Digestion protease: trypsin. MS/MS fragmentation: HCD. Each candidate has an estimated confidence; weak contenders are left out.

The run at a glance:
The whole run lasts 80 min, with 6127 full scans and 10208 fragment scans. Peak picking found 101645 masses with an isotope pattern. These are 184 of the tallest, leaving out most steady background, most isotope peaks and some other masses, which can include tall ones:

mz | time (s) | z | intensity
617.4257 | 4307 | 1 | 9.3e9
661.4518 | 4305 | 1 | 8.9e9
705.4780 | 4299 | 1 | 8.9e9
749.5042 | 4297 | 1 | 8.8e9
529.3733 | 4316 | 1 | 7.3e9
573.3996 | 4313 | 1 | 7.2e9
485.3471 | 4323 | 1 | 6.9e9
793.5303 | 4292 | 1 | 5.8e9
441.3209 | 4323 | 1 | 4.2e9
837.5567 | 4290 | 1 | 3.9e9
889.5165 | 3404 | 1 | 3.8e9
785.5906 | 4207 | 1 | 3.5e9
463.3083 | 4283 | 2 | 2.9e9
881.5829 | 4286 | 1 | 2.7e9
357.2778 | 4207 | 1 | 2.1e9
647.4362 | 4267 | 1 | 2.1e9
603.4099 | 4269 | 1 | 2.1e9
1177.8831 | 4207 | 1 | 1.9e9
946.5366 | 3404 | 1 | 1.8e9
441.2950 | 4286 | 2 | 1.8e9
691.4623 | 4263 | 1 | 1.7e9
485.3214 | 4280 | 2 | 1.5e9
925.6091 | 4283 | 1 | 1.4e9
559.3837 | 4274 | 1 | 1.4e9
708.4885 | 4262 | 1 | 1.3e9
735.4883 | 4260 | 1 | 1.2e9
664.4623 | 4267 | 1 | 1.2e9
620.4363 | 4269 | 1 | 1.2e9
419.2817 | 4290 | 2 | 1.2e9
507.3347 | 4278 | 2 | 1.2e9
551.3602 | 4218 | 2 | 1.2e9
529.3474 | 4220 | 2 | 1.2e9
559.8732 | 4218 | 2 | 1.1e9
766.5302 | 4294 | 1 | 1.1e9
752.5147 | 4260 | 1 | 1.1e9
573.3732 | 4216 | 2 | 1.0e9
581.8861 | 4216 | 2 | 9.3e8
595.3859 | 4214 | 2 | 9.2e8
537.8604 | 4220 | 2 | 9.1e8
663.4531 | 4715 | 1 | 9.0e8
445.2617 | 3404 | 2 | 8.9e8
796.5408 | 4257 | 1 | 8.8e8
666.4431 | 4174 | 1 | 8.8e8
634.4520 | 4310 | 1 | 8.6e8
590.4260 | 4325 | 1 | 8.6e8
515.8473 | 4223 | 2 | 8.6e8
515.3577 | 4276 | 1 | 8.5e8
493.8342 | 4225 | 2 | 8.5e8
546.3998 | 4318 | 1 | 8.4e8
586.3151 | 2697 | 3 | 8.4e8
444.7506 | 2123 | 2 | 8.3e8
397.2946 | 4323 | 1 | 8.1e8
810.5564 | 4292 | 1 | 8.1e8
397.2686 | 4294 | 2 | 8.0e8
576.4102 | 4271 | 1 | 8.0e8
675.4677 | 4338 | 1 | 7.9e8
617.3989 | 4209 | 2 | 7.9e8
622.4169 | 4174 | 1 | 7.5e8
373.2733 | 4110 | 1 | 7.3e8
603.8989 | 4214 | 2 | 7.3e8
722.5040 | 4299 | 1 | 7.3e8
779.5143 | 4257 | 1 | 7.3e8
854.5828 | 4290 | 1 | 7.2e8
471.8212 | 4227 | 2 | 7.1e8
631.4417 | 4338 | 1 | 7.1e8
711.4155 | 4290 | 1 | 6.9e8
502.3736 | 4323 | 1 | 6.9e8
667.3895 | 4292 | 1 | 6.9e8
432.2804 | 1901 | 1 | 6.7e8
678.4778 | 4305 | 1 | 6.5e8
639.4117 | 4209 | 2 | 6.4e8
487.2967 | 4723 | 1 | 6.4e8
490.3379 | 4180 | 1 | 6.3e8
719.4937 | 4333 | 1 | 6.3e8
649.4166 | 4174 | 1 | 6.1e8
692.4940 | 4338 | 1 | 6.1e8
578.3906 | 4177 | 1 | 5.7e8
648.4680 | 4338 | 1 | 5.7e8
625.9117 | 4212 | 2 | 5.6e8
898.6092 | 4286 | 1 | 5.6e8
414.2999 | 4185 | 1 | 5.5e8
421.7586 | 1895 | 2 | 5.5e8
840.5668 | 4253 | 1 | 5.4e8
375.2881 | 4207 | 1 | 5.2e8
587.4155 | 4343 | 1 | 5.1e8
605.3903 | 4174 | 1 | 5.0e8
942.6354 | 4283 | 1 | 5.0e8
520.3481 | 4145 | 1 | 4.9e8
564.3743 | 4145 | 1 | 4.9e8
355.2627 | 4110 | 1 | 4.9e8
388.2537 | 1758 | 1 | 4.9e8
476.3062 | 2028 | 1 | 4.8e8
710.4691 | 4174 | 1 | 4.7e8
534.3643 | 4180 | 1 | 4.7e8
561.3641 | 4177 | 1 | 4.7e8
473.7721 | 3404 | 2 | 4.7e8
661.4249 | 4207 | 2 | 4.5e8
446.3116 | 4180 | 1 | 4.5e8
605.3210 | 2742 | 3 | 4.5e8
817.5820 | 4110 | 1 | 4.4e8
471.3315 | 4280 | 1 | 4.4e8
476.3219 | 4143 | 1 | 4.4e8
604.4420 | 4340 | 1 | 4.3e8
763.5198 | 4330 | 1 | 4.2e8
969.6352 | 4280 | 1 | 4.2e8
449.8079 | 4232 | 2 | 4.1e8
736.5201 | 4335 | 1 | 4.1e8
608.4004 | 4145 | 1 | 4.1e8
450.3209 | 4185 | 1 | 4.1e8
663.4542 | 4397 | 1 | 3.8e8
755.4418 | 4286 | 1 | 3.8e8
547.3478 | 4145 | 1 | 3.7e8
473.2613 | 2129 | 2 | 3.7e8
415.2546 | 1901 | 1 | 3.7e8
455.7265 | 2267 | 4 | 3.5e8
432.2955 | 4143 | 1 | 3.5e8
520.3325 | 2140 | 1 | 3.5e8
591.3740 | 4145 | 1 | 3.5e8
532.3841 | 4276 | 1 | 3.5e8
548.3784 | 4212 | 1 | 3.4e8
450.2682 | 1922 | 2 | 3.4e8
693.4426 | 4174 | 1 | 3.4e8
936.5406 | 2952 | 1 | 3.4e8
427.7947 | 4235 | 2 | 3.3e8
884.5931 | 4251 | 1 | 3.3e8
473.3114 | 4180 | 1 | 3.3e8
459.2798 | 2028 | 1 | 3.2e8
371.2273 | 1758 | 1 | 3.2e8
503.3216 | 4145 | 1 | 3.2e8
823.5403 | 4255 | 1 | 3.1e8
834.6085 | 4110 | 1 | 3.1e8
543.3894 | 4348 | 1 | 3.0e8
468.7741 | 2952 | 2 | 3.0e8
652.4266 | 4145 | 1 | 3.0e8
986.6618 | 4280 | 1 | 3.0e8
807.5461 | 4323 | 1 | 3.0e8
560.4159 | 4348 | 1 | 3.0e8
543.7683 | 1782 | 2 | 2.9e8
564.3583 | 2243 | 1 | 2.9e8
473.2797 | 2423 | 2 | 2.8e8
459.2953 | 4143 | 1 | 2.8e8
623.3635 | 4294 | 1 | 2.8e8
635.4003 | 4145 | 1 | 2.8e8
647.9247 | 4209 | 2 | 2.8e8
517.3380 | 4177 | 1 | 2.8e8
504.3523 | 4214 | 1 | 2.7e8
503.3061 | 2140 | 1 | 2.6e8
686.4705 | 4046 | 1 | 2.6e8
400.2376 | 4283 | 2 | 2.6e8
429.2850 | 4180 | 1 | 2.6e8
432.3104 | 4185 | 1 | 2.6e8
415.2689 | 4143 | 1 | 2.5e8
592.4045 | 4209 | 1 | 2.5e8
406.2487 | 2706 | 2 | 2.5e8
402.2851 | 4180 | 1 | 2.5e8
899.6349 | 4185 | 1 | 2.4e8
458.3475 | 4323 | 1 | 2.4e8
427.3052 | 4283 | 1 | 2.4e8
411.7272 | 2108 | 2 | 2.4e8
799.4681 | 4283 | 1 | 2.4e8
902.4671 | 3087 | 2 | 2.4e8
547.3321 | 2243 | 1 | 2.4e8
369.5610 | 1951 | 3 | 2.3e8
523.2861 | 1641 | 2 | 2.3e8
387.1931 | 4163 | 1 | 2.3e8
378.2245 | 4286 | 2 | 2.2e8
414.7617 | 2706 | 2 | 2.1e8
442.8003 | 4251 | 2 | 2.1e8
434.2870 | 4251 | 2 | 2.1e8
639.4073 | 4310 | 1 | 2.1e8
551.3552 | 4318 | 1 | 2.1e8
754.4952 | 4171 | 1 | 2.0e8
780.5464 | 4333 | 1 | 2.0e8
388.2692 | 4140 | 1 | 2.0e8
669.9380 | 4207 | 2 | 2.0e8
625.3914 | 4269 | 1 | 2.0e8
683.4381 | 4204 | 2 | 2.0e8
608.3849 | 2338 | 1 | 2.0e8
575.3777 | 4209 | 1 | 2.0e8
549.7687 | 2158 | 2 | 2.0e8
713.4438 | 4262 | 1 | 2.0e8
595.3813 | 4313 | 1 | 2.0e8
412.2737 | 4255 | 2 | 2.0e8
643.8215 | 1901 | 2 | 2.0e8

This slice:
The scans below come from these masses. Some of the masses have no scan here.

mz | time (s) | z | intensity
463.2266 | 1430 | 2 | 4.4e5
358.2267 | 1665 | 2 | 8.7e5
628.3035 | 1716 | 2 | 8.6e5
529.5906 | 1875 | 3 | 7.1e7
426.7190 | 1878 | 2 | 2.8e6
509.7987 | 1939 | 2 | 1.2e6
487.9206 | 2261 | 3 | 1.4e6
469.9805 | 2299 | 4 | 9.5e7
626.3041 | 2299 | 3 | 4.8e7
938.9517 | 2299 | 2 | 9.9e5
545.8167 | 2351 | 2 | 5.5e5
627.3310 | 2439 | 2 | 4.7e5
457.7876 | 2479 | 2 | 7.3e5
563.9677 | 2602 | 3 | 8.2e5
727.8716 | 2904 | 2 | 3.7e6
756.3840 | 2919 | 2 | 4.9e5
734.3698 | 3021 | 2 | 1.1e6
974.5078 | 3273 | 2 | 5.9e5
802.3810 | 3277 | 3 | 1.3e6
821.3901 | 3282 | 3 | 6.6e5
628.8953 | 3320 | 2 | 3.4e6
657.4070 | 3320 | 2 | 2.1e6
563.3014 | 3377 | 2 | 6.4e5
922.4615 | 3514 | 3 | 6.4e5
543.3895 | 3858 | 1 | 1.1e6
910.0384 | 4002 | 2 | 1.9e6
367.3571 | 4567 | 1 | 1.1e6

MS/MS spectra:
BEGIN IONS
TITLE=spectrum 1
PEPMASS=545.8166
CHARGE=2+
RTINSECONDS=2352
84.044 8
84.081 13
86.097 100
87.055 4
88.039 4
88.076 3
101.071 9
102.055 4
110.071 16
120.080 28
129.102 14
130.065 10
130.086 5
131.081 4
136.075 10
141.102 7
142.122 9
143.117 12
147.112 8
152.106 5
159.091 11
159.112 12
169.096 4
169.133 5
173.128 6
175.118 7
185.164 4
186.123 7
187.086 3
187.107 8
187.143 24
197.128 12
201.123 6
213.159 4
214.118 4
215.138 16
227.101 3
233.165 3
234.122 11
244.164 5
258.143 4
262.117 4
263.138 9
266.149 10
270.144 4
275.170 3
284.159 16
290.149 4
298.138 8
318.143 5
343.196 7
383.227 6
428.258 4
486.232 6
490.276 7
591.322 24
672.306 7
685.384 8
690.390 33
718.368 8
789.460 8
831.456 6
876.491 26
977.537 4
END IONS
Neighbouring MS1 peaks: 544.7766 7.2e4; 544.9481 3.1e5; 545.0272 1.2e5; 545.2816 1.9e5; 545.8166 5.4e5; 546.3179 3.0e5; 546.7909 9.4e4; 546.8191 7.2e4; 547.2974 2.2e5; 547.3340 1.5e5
Best match: LTSVVTARPF (99%)
Interpreted peaks:
86.097	immonium L/I
120.080	immonium F
159.112	internal-SV-CO
169.096	internal-SV-H2O
173.128	internal-VT-CO
187.107	internal-SV
187.143	a2
197.128	b2-H2O
201.123	internal-VT
215.138	b2
263.138	y2
284.159	b3-H2O
383.227	b4-H2O
428.258	internal-VTAR
490.276	y4
591.322	y5
690.390	y6
789.460	y7
876.491	y8
977.537	y9

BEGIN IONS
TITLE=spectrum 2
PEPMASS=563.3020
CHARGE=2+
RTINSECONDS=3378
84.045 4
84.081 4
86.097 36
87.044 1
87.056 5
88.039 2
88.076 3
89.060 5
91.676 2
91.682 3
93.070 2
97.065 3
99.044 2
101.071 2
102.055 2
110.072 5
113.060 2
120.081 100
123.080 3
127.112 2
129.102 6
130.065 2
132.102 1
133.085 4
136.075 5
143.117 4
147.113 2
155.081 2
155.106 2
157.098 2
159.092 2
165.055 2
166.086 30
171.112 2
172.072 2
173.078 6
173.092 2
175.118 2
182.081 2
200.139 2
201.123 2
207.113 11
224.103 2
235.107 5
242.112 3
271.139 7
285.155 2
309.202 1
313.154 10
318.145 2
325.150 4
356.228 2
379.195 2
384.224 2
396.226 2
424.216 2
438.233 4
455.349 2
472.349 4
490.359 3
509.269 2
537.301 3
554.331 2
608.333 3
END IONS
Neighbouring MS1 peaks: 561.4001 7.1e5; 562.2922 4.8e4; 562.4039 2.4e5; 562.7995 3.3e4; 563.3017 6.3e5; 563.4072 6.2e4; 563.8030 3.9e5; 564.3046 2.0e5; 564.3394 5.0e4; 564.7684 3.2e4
Best match: VGNLGLATSFF (98%)
Interpreted peaks:
86.097	immonium L/I
87.056	immonium N
120.081	immonium F
129.102	a2
143.117	internal-LG-CO
155.081	internal-AT-H2O
157.098	b2
166.086	y1
171.112	internal-LG
172.072	internal-GN
173.092	internal-AT
207.113	internal-SF-CO
235.107	internal-SF
271.139	b3
285.155	internal-GNL
313.154	y2
356.228	a4
384.224	b4
424.216	b5-NH3
537.301	b6-NH3
554.331	b6
608.333	b7-NH3

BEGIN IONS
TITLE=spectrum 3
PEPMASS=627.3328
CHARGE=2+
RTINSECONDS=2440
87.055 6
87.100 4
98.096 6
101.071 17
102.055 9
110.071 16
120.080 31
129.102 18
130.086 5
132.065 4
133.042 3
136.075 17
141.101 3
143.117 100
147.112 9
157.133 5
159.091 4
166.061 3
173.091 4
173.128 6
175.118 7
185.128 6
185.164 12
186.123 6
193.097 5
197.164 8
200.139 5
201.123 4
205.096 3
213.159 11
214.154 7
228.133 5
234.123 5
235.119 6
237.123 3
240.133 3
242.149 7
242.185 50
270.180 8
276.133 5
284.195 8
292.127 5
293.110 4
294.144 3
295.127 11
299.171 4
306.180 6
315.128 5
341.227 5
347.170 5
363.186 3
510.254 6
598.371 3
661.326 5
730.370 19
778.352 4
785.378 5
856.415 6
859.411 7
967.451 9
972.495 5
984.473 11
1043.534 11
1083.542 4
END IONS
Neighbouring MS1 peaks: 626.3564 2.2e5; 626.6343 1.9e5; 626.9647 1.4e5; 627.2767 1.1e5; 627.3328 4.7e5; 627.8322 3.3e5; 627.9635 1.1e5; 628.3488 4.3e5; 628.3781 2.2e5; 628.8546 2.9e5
Best match: [+57.0215]-LVQAFQFTDK (70%)
Interpreted peaks:
101.071	immonium Q
120.080	immonium F
129.102	y1-H2O
130.086	y1-NH3
143.117	a1
147.112	y1
200.139	internal-VQ-CO
228.133	internal-VQ
242.185	a2
270.180	b2
276.133	internal-FQ
299.171	internal-VQA
347.170	internal-QAF
363.186	y3
510.254	y4
785.378	y6
856.415	y7
967.451	y8-NH3
984.473	y8
1083.542	y9

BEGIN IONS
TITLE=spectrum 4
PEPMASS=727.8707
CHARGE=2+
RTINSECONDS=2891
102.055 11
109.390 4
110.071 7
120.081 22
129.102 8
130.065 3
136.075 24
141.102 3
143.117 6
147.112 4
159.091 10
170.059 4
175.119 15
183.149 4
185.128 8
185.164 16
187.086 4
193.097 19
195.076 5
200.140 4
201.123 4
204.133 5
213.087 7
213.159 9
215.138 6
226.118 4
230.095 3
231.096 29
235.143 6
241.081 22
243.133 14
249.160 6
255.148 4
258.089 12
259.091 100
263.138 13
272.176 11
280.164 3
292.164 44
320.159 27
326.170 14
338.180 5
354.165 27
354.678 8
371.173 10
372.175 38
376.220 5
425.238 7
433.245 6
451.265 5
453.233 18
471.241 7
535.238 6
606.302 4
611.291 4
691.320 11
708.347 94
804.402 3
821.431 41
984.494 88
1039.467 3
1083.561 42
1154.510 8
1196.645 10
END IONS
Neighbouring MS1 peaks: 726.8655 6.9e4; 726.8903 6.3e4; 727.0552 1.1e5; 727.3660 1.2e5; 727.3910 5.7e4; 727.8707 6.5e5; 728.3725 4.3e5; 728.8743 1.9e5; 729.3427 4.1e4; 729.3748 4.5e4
Best match: EEIVYLPC[+57.0215]IYR (65%); EELVYLPC[+57.0215]IYR (30%)
Interpreted peaks (top candidate):
102.055	a1
136.075	immonium Y
175.119	y1
185.164	internal-IV-CO
213.159	internal-IV
215.138	internal-EI-CO
230.095	internal-PC[+57.0215]-CO
231.096	a2
235.143	internal-VY-CO
241.081	b2-H2O
243.133	internal-EI
258.089	internal-PC[+57.0215]
259.091	b2
263.138	internal-VY
338.180	y2
354.165	b3-H2O
354.678	y5²⁺
371.173	internal-LPC[+57.0215]
372.175	b3
376.220	internal-IVY
451.265	y3
453.233	b4-H2O
471.241	b4
611.291	y4
691.320	y5-NH3
708.347	y5
804.402	y6-NH3
821.431	y6
984.494	y7
1083.561	y8
1196.645	y9

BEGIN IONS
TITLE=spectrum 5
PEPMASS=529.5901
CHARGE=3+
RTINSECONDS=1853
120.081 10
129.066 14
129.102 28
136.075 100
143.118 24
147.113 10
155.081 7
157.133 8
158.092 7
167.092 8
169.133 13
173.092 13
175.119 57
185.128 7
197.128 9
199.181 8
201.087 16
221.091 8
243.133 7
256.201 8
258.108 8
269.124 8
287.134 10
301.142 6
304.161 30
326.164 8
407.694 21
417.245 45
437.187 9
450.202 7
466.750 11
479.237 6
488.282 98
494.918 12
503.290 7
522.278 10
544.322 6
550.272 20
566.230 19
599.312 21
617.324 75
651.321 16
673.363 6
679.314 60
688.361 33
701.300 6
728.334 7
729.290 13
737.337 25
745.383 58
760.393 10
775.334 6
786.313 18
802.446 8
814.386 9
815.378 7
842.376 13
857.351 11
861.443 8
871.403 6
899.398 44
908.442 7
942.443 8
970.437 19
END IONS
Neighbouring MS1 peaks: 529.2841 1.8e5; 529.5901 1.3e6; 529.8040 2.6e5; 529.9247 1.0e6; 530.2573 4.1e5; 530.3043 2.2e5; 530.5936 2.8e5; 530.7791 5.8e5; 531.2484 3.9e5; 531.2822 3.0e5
Best match: IGGH[+57.0215]GAEYGAEALER (55%); [+57.0215]-IGGHGAEYGAEALER (15%)
Interpreted peaks (top candidate):
129.066	internal-GA
136.075	immonium Y
143.118	a2
157.133	internal-AL-CO
158.092	y1-NH3
173.092	internal-AE-CO
175.119	y1
185.128	internal-AL
201.087	internal-AE
221.091	internal-YG
243.133	internal-LE
258.108	internal-GAE
287.134	y2-NH3
304.161	y2
417.245	y3
450.202	b9²⁺
479.237	b5
488.282	y4
522.278	a6
550.272	b6
599.312	y5-H2O
617.324	y5
651.321	a7
679.314	b7
688.361	y6
728.334	y14-H2O²⁺
737.337	y14²⁺
745.383	y7
814.386	a8
842.376	b8
871.403	a9
899.398	b9
908.442	y8
942.443	a10
970.437	b10

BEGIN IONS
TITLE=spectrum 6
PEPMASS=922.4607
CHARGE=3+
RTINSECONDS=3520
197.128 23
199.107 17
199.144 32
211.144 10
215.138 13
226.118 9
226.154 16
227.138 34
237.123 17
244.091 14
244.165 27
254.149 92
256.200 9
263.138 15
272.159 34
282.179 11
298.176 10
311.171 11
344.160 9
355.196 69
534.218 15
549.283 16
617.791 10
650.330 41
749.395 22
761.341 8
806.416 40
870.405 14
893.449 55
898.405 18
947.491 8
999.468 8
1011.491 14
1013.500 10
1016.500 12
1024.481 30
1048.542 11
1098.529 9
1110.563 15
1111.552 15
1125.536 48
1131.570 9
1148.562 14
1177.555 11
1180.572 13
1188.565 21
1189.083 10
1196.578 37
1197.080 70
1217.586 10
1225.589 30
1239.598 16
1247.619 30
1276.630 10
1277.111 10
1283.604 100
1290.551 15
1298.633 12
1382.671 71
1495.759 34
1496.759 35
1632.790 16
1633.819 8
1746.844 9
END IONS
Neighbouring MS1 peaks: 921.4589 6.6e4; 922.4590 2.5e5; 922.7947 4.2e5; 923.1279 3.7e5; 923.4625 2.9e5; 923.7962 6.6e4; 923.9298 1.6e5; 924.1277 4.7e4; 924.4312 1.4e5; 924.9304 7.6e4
Best match: no peptide assigned

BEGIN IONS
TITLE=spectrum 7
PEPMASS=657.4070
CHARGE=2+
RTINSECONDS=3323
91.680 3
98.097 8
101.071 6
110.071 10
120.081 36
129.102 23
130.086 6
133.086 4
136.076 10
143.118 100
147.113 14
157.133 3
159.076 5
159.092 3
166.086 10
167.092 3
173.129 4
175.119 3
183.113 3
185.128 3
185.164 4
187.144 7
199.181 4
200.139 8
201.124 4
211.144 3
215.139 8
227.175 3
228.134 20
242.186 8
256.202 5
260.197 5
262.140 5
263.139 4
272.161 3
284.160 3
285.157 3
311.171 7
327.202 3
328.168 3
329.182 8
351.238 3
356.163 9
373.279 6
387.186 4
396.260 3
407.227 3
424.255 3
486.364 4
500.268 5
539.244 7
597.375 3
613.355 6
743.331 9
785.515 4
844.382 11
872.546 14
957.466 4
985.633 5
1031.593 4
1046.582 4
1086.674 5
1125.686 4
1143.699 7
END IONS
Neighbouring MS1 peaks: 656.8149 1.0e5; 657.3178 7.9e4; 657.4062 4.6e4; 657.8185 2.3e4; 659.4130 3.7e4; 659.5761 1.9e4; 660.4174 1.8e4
Best match: [+57.0215]-LGTLSALDILIK (85%)
Interpreted peaks:
129.102	y1-H2O
130.086	y1-NH3
143.118	a1
147.113	y1
157.133	internal-AL-CO
159.076	internal-GT
173.129	internal-LS-CO
183.113	internal-LS-H2O
185.128	internal-AL
187.144	internal-TL-CO
199.181	internal-IL-CO
200.139	a2
201.124	internal-LS
215.139	internal-TL
227.175	internal-IL
228.134	b2
242.186	y2-H2O
260.197	y2
272.161	internal-GTL
311.171	b3-H2O
329.182	b3
373.279	y3
387.186	internal-SALD
424.255	b4-H2O
486.364	y4
785.515	y7
872.546	y8
985.633	y9
1086.674	y10
1125.686	y11-H2O
1143.699	y11

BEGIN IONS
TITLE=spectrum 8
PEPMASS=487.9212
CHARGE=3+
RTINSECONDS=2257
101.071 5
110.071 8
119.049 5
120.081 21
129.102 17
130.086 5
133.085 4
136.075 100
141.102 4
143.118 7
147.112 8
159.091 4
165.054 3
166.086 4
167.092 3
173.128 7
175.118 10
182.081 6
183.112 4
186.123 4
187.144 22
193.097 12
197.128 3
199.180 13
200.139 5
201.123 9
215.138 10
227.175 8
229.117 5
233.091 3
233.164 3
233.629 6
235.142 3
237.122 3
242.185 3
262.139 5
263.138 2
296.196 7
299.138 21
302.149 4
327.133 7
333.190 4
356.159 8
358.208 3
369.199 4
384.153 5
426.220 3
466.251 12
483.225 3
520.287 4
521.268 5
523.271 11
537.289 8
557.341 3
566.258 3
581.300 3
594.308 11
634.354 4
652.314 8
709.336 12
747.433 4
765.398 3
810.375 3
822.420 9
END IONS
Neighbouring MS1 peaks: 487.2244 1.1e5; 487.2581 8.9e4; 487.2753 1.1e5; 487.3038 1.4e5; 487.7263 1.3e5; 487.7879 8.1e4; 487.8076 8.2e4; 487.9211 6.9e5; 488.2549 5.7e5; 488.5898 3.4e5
Best match: [+57.0215]-YYVTIIDAPGHR (70%)
Interpreted peaks:
110.071	immonium H
136.075	immonium Y
175.118	y1
193.097	a1
233.629	y4²⁺
356.159	a2
369.199	y3
384.153	b2
466.251	y4
483.225	b3
537.289	y5
566.258	b4-H2O
652.314	y6
765.398	y7

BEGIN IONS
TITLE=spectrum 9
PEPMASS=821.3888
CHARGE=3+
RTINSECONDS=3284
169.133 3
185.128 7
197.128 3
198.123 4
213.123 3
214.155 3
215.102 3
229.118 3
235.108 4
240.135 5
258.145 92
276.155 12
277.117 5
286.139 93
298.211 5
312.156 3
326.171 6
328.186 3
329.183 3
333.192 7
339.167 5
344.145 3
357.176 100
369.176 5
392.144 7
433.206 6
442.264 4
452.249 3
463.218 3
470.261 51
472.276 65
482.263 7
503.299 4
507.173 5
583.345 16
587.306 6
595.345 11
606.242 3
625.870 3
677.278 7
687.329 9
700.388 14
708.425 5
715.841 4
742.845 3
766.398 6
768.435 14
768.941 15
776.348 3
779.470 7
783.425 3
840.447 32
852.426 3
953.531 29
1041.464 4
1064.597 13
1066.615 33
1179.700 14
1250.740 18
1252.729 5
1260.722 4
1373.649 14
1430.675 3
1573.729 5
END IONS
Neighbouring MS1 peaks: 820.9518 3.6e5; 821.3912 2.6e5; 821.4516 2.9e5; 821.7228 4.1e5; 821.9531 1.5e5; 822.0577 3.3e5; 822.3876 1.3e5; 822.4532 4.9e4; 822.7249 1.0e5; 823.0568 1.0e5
Best match: [+57.0215]-IDFEDVIAEPEGTHSFDGIWK (35%)
Interpreted peaks:
258.145	a2
286.139	b2
328.186	internal-DVI
333.192	y2
344.145	internal-EDV
392.144	internal-DFE
433.206	b3
503.299	y4
507.173	internal-DFED
677.278	b5
687.329	y12²⁺
742.845	y13-H2O²⁺
776.348	b6
852.426	y7
1373.649	y12
1573.729	y14

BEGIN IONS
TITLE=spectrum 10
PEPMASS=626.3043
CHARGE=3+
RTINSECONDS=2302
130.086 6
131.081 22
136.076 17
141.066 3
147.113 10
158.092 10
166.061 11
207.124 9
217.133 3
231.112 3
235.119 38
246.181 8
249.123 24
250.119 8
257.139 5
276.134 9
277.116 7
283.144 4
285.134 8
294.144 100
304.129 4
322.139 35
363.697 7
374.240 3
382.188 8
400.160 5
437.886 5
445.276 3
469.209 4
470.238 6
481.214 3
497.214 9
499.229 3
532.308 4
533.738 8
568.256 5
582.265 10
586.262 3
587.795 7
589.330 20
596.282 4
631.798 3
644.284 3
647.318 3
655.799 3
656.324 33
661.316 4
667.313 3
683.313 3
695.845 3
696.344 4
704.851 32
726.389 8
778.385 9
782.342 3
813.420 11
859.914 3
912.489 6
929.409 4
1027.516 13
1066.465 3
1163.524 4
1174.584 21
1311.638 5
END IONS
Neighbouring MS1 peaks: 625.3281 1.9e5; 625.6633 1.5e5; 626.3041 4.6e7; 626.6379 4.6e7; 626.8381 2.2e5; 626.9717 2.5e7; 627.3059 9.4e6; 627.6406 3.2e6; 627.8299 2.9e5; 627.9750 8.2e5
Best match: [+57.0215]-TYFPHFDVSHGSAQVK (85%)
Interpreted peaks:
130.086	y1-NH3
131.081	a1
136.076	immonium Y
147.113	y1
207.124	internal-PH-CO
235.119	internal-PH
246.181	y2
257.139	internal-HF-CO
285.134	internal-HF
294.144	a2
304.129	b2-H2O
322.139	b2
363.697	y7²⁺
374.240	y3
382.188	internal-FPH
400.160	internal-HFD
445.276	y4
469.209	b3
470.238	y13³⁺
497.214	internal-PHFD
499.229	internal-HFDV
532.308	y5
587.795	y11²⁺
589.330	y6
596.282	internal-PHFDV
647.318	y12-H2O²⁺
656.324	y12²⁺
683.313	internal-PHFDVS
695.845	y13-H2O²⁺
696.344	y13-NH3²⁺
704.851	y13²⁺
726.389	y7
778.385	y14²⁺
813.420	y8
859.914	y15²⁺
912.489	y9
1027.516	y10
1174.584	y11
1311.638	y12

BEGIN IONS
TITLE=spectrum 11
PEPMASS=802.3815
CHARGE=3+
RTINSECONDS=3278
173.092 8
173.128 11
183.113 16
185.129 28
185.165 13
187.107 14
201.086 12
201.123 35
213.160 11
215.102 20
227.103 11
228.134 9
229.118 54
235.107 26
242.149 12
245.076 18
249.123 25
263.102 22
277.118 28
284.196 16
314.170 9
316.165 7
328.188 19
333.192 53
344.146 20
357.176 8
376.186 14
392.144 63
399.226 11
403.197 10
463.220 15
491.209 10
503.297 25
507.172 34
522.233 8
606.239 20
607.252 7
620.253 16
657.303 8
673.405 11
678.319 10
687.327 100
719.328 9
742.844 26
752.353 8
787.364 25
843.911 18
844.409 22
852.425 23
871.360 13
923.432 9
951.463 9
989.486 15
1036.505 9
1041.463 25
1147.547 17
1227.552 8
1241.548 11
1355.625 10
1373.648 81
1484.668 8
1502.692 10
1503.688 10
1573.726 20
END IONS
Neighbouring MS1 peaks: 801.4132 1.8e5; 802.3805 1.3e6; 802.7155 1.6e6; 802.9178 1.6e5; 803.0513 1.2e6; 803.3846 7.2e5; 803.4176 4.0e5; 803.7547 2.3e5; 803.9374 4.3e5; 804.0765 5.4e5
Best match: IDFEDVIAEPEGTHSFDGIWK (99%)
Interpreted peaks:
173.092	internal-AE-CO
185.129	internal-IA
185.165	internal-VI-CO
187.107	internal-DV-CO
201.086	internal-AE
201.123	a2
213.160	internal-VI
215.102	internal-DV
227.103	internal-EP
229.118	b2
235.107	internal-SF
245.076	internal-ED
249.123	internal-FE-CO
263.102	internal-DF
277.118	internal-FE
284.196	internal-VIA
314.170	internal-IAE
316.165	y2-NH3
328.188	internal-DVI
333.192	y2
344.146	internal-EDV
376.186	b3
392.144	internal-DFE
399.226	internal-DVIA
491.209	internal-FEDV
503.297	y4
507.172	internal-DFED
522.233	internal-PEGTH
620.253	b5
678.319	y12-H2O²⁺
687.327	y12²⁺
719.328	b6
742.844	y13-H2O²⁺
787.364	y14²⁺
843.911	y15²⁺
844.409	y15²⁺+i
852.425	y7
989.486	y8
1147.547	y10
1355.625	y12-H2O
1373.648	y12
1484.668	y13-H2O
1502.692	y13
1503.688	y13+i
1573.726	y14

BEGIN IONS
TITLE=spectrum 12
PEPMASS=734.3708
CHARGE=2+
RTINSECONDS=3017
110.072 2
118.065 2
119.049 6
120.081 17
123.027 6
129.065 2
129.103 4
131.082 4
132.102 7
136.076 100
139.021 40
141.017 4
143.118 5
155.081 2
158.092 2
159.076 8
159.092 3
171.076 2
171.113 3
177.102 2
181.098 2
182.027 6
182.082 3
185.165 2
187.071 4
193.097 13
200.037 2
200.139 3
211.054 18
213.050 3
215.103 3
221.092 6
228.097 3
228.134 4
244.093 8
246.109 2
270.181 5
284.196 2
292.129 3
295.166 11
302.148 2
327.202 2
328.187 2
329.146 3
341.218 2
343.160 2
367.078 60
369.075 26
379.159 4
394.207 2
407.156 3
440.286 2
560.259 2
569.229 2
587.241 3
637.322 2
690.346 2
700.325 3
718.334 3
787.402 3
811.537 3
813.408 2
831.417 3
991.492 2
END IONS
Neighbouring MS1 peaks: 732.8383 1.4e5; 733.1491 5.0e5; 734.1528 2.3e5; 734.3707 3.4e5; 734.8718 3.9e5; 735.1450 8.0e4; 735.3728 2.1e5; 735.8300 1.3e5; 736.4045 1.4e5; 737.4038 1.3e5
Best match: SASTSGGGILVDAGYL (85%)
Interpreted peaks:
131.082	a2
132.102	y1
136.076	immonium Y
159.076	b2
228.097	b3-H2O
228.134	internal-GGI
244.093	internal-DAG
246.109	b3
284.196	internal-GIL
292.129	internal-AGY
295.166	y2
328.187	internal-LVD
329.146	b4-H2O
341.218	internal-GGIL
343.160	internal-VDAG
407.156	internal-DAGY
587.241	b8-H2O
637.322	y6
690.346	a9
700.325	b9-H2O
718.334	b9
813.408	b10-H2O
831.417	b10

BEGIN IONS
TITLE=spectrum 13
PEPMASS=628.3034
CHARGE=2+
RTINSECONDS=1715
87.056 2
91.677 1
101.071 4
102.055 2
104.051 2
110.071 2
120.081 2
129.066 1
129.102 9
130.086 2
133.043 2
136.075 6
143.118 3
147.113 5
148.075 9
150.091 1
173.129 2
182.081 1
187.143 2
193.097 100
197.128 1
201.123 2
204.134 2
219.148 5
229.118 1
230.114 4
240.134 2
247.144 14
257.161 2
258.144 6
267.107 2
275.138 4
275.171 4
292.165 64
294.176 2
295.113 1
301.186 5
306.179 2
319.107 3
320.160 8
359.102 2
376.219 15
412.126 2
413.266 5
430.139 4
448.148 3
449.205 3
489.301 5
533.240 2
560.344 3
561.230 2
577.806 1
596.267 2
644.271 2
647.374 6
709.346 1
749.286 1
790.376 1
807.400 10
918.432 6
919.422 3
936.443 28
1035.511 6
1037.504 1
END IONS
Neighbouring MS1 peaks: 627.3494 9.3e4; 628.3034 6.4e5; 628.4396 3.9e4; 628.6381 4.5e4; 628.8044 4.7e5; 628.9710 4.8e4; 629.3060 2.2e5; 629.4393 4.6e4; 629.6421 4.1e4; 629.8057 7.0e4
Best match: [+57.0215]-YVEC[+57.0215]SALTQK (85%)
Interpreted peaks:
101.071	immonium Q
102.055	immonium E
129.102	y1-H2O
130.086	y1-NH3
133.043	immonium C(cam)
136.075	immonium Y
147.113	y1
193.097	a1
201.123	internal-VE-CO
229.118	internal-VE
230.114	internal-TQ
257.161	y2-H2O
258.144	y2-NH3
275.171	y2
292.165	a2
319.107	internal-C[+57.0215]SA
320.160	b2
376.219	y3
448.148	internal-EC[+57.0215]SA
449.205	b3
489.301	y4
560.344	y5
647.374	y6
749.286	b6-H2O
790.376	y7-NH3
807.400	y7
918.432	y8-H2O
919.422	y8-NH3
936.443	y8
1035.511	y9

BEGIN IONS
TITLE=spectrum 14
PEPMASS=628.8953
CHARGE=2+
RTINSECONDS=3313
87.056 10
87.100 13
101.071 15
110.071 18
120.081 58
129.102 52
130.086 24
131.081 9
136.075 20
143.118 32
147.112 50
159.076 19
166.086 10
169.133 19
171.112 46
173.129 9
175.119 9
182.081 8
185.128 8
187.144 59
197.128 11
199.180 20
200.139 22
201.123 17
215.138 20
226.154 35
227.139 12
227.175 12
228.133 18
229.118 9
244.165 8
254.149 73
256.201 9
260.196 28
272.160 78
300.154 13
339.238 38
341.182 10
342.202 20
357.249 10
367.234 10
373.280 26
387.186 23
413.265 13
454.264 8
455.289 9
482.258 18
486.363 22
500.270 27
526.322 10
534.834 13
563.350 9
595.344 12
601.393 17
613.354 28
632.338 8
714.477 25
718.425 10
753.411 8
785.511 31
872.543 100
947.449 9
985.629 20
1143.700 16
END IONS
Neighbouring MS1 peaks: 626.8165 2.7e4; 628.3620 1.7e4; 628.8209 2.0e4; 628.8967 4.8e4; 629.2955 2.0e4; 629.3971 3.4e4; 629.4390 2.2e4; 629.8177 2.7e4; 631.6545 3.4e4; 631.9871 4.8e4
Against scan 7, the neutral mass is about 57.02 Da lighter. The peaks in common include scan 7's y1, y2, y3, y4, y7, y8, y9 and y11. Moved by the same mass: that scan's b2 to 171.112, b3 to 272.160.
Best match: LGTLSALDILIK (99%)
Interpreted peaks:
129.102	y1-H2O
130.086	y1-NH3
131.081	internal-GT-CO
143.118	a2
147.112	y1
159.076	internal-GT
171.112	b2
173.129	internal-LS-CO
185.128	internal-AL
187.144	internal-TL-CO
197.128	internal-TL-H2O
199.180	internal-IL-CO
201.123	internal-LS
215.138	internal-TL
227.175	internal-IL
229.118	internal-LD
244.165	a3
254.149	b3-H2O
260.196	y2
272.160	b3
300.154	internal-ALD
342.202	internal-LDI
367.234	b4-H2O
373.280	y3
387.186	internal-SALD
454.264	b5-H2O
486.363	y4
534.834	y10-H2O²⁺
563.350	y11-H2O²⁺
601.393	y5
714.477	y6
753.411	b8-H2O
785.511	y7
872.543	y8
985.629	y9
1143.700	y11

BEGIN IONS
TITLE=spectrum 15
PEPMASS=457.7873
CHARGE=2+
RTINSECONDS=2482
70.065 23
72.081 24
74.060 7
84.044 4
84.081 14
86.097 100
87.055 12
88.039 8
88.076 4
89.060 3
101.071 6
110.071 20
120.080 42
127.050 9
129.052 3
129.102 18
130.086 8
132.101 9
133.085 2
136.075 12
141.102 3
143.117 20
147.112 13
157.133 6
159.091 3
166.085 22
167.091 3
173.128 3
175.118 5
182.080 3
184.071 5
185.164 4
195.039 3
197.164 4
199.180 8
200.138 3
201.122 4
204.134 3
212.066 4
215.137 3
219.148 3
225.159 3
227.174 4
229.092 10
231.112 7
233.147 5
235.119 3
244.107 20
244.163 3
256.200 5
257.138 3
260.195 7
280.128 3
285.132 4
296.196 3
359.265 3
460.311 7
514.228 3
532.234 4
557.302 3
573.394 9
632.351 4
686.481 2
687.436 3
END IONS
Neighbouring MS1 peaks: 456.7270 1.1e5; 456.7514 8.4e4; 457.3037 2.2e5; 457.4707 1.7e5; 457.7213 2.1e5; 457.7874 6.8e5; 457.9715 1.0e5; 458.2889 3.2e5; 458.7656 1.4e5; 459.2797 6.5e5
Best match: NNILTVLK (90%)
Interpreted peaks:
72.081	immonium V
74.060	immonium T
84.081	immonium K-NH3
86.097	immonium L/I
87.055	a1
129.102	y1-H2O
130.086	y1-NH3
147.112	y1
212.066	b2-NH3
229.092	b2
260.195	y2
359.265	y3
460.311	y4
573.394	y5
686.481	y6

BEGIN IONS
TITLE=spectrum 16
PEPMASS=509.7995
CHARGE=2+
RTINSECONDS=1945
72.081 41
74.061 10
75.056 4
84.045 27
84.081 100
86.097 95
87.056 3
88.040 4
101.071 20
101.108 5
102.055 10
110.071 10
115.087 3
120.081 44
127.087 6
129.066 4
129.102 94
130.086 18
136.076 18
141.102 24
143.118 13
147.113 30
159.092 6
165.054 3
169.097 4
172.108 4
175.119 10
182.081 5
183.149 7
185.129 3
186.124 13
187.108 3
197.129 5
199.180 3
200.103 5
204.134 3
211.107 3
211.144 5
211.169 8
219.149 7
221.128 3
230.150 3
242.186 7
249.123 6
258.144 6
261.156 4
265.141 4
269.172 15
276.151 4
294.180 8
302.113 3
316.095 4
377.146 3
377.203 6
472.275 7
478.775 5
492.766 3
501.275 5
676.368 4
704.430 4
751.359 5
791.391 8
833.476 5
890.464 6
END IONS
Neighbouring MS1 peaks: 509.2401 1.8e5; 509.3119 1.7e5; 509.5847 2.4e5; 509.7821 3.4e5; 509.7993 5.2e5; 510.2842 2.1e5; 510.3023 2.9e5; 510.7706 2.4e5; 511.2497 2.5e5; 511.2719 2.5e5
Best match: [+57.0215]-KESPLLFK (45%)
Interpreted peaks:
84.045	immonium E-H2O
84.081	immonium K-NH3
86.097	immonium L/I
101.108	immonium K
102.055	immonium E
120.081	immonium F
129.102	y1-H2O
130.086	y1-NH3
147.113	y1
186.124	b1
294.180	y2
704.430	y6
833.476	y7

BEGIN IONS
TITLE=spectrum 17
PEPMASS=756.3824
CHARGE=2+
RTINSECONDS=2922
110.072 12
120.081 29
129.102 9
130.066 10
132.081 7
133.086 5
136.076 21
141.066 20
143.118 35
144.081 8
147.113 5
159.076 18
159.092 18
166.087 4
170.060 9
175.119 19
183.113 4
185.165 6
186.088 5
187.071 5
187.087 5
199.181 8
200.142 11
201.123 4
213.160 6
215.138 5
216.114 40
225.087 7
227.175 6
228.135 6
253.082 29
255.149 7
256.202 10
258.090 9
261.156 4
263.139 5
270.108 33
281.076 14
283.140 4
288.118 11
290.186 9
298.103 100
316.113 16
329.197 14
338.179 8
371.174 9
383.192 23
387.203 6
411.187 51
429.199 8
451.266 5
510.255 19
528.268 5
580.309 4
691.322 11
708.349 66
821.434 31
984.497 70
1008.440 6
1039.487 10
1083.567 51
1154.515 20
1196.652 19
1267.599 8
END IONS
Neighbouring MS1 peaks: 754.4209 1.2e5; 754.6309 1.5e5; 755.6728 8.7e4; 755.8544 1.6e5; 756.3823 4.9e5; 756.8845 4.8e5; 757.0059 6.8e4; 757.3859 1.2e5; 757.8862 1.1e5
Best match: [+57.0215]-EEIVYLPC[+57.0215]IYR (45%); E[+57.0215]EIVYLPC[+57.0215]IYR (30%); EE[+57.0215]IVYLPC[+57.0215]IYR (10%)
Interpreted peaks (top candidate):
136.076	immonium Y
159.076	a1
175.119	y1
185.165	internal-IV-CO
187.071	b1
213.160	internal-IV
258.090	internal-PC[+57.0215]
263.139	internal-VY
288.118	a2
298.103	b2-H2O
316.113	b2
338.179	y2
371.174	internal-LPC[+57.0215]
411.187	b3-H2O
429.199	b3
451.266	y3
510.255	b4-H2O
528.268	b4
708.349	y5
821.434	y6
984.497	y7
1083.567	y8
1196.652	y9

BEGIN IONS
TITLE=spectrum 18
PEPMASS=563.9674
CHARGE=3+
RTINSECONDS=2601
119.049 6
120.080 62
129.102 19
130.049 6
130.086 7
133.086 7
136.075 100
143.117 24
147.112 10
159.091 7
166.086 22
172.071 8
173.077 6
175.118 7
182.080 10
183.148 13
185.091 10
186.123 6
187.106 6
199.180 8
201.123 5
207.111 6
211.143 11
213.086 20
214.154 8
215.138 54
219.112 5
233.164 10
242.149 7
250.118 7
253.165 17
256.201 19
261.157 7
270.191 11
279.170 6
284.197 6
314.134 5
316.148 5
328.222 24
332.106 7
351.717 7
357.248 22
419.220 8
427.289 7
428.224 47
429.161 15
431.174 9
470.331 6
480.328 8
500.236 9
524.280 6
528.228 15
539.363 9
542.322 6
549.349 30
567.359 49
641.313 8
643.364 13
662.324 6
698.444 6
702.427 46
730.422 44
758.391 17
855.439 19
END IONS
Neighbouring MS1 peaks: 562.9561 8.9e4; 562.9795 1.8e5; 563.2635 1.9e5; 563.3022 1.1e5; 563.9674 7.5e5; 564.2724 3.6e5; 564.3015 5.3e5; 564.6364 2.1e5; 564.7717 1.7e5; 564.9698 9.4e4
Best match: [+57.0215]-KFLEQEC[+57.0215]DILPLK (25%); K[+57.0215]FLEQEC[+57.0215]DILPLK (5%)
Interpreted peaks (top candidate):
120.080	immonium F
129.102	y1-H2O
130.086	y1-NH3
147.112	y1
186.123	b1
357.248	y3
470.331	y4
698.444	y6

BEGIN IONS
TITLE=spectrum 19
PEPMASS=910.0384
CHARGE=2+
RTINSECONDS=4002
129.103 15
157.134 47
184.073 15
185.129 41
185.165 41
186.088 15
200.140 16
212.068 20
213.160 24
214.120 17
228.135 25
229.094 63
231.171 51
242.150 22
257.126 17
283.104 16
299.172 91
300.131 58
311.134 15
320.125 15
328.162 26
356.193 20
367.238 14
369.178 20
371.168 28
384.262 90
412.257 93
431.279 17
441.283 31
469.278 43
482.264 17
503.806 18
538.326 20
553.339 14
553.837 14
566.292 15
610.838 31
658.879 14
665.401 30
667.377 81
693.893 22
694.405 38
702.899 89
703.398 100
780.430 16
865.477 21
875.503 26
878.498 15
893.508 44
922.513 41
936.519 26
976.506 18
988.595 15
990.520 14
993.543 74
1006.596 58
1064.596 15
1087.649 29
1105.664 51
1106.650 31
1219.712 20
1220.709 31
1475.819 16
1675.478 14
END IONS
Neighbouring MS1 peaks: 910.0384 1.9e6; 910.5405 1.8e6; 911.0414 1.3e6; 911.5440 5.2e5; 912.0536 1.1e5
Best match: ALGGIGPVDLLVNNAALVI (99%)
Interpreted peaks:
157.134	a2
185.129	b2
213.160	y2-H2O
228.135	internal-LGG
231.171	y2
242.150	b3
257.126	internal-NAA
299.172	b4
300.131	internal-NNA
328.162	internal-VNN
369.178	internal-GPVD
371.168	internal-NNAA
384.262	a5
412.257	b5
441.283	a6
469.278	b6
538.326	internal-PVDLL
665.401	b8
780.430	b9
875.503	b10-H2O
893.508	b10
1006.596	b11
1087.649	b12-H2O
1105.664	b12
1219.712	b13
1475.819	b16

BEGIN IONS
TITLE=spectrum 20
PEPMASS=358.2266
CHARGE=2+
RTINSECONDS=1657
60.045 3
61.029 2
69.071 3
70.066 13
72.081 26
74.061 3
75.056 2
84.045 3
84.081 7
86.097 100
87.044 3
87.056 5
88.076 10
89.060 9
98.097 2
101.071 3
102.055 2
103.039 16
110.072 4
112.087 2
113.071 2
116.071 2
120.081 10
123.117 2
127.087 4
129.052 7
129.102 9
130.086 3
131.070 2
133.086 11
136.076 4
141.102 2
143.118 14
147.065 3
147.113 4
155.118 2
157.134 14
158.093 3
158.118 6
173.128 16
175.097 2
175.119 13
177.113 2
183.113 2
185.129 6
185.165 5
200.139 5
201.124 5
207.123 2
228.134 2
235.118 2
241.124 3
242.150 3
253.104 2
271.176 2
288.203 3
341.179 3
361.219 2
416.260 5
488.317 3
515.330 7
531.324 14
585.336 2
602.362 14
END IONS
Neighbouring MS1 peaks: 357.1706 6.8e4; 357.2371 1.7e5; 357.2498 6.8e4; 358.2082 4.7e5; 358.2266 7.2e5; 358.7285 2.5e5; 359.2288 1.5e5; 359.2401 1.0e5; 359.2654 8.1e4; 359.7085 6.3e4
Best match: LAGLVSR (90%)
Interpreted peaks:
60.045	immonium S
72.081	immonium V
86.097	immonium L/I
112.087	immonium R-NH3
157.134	a2
158.093	y1-NH3
175.119	y1
185.129	b2
242.150	b3
361.219	y3
531.324	y5
585.336	y6-NH3
602.362	y6

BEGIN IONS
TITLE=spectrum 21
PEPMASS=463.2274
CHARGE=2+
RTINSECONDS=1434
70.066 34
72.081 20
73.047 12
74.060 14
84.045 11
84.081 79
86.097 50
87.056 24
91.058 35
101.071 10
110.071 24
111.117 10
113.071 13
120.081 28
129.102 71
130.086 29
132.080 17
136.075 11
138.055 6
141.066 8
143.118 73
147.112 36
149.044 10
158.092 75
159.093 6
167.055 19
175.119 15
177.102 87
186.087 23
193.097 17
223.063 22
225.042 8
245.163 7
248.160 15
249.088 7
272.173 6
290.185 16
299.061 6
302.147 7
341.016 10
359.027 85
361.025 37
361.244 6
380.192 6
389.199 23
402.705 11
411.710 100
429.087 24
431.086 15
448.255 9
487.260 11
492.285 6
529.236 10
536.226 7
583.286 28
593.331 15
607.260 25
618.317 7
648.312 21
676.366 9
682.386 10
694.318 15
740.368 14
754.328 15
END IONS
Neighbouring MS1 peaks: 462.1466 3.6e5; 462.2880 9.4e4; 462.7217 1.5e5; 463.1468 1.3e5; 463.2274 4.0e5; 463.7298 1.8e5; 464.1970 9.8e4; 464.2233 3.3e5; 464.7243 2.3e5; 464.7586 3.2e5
Best match: [+57.0215]-GAM[+15.9949]TMLTK (65%)
Interpreted peaks:
74.060	immonium T
84.081	immonium K-NH3
86.097	immonium L/I
87.056	a1
129.102	y1-H2O
130.086	y1-NH3
147.112	y1
158.092	a2
159.093	a2+i
186.087	b2
248.160	y2
361.244	y3
492.285	y4
593.331	y5
676.366	y6-CH4SO
740.368	y6

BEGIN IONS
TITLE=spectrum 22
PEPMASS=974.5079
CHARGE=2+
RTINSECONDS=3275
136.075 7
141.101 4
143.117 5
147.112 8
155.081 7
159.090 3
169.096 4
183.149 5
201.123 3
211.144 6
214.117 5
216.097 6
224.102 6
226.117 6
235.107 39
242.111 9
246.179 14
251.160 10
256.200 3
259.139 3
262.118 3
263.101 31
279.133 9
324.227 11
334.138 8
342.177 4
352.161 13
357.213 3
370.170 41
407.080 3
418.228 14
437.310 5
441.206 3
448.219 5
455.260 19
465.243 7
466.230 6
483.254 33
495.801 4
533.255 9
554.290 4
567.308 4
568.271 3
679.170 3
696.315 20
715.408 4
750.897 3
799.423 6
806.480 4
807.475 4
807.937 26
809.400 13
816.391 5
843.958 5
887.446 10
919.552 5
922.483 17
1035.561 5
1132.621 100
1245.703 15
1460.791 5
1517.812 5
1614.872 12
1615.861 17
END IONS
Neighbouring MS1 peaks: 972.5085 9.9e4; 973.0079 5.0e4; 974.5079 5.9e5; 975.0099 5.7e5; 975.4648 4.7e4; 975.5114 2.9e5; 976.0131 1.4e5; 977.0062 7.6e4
Best match: DFAPGSQLPILLYDGDVK (99%)
Interpreted peaks:
136.075	immonium Y
141.101	internal-AP-CO
147.112	y1
155.081	internal-PG
169.096	internal-AP
183.149	internal-LP-CO
211.144	internal-LP
216.097	internal-SQ
224.102	internal-PGS-H2O
226.117	internal-APG
235.107	a2
242.111	internal-PGS
246.179	y2
263.101	b2
324.227	internal-LPI
334.138	b3
370.170	internal-PGSQ
418.228	y4
437.310	internal-LPIL
483.254	internal-PGSQL
533.255	y5
696.315	y6
750.897	y14-NH3²⁺
799.423	y15-NH3²⁺
807.937	y15²⁺
809.400	y7
816.391	b8
922.483	y8
1035.561	y9
1132.621	y10
1245.703	y11
1460.791	y13
1517.812	y14
1614.872	y15

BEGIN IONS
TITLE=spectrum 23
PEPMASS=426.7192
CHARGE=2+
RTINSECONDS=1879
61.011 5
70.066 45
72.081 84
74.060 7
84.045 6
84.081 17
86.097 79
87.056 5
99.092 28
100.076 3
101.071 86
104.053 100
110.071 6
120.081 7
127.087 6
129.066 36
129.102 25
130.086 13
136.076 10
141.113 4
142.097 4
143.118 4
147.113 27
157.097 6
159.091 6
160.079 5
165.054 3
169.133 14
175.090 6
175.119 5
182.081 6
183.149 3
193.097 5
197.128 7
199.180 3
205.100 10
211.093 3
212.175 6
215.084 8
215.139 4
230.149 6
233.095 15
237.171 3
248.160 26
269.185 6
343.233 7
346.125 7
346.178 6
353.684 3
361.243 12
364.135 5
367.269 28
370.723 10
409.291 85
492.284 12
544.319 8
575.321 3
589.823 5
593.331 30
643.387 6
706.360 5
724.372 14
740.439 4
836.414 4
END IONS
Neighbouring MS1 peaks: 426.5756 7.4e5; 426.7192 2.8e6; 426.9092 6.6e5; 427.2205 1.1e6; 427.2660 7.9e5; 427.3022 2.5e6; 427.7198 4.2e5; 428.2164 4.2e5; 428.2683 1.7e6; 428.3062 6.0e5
Best match: GAMTMLTK (99%)
Interpreted peaks:
74.060	immonium T
84.081	immonium K-NH3
86.097	immonium L/I
101.071	a2
104.053	immonium M
129.066	b2
129.102	y1-H2O
130.086	y1-NH3
147.113	y1
197.128	internal-LT-H2O
205.100	internal-MT-CO
215.084	internal-MT-H2O
215.139	internal-LT
230.149	y2-H2O
233.095	internal-MT
248.160	y2
343.233	y3-H2O
346.125	internal-MTM-H2O
346.178	internal-TML
353.684	y6-H2O²⁺
361.243	y3
364.135	internal-MTM
492.284	y4
575.321	y5-H2O
593.331	y5
706.360	y6-H2O
724.372	y6

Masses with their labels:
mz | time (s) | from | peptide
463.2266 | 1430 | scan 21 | [+57.0215]-GAM[+15.9949]TMLTK (uncertain)
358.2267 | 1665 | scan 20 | LAGLVSR
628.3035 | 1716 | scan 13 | [+57.0215]-YVEC[+57.0215]SALTQK
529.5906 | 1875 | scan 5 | IGGH[+57.0215]GAEYGAEALER (uncertain)
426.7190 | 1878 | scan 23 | GAMTMLTK
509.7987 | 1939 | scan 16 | [+57.0215]-KESPLLFK (only a guess)
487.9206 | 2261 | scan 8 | [+57.0215]-YYVTIIDAPGHR (uncertain)
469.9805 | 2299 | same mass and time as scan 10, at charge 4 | [+57.0215]-TYFPHFDVSHGSAQVK
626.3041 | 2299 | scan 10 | [+57.0215]-TYFPHFDVSHGSAQVK
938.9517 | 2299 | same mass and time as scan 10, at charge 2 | [+57.0215]-TYFPHFDVSHGSAQVK
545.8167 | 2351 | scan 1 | LTSVVTARPF
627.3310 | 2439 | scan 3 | [+57.0215]-LVQAFQFTDK (uncertain)
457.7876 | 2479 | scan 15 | NNILTVLK
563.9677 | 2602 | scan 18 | [+57.0215]-KFLEQEC[+57.0215]DILPLK (only a guess)
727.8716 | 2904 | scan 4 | EEIVYLPC[+57.0215]IYR (I or L uncertain)
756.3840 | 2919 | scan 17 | [+57.0215]-EEIVYLPC[+57.0215]IYR (site uncertain)
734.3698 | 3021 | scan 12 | SASTSGGGILVDAGYL
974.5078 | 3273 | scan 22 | DFAPGSQLPILLYDGDVK
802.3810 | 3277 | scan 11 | IDFEDVIAEPEGTHSFDGIWK
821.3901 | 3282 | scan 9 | [+57.0215]-IDFEDVIAEPEGTHSFDGIWK (only a guess)
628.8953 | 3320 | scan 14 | LGTLSALDILIK
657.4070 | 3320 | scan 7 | [+57.0215]-LGTLSALDILIK
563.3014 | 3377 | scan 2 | VGNLGLATSFF
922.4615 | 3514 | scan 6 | unlabelled
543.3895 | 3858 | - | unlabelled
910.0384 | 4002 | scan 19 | ALGGIGPVDLLVNNAALVI
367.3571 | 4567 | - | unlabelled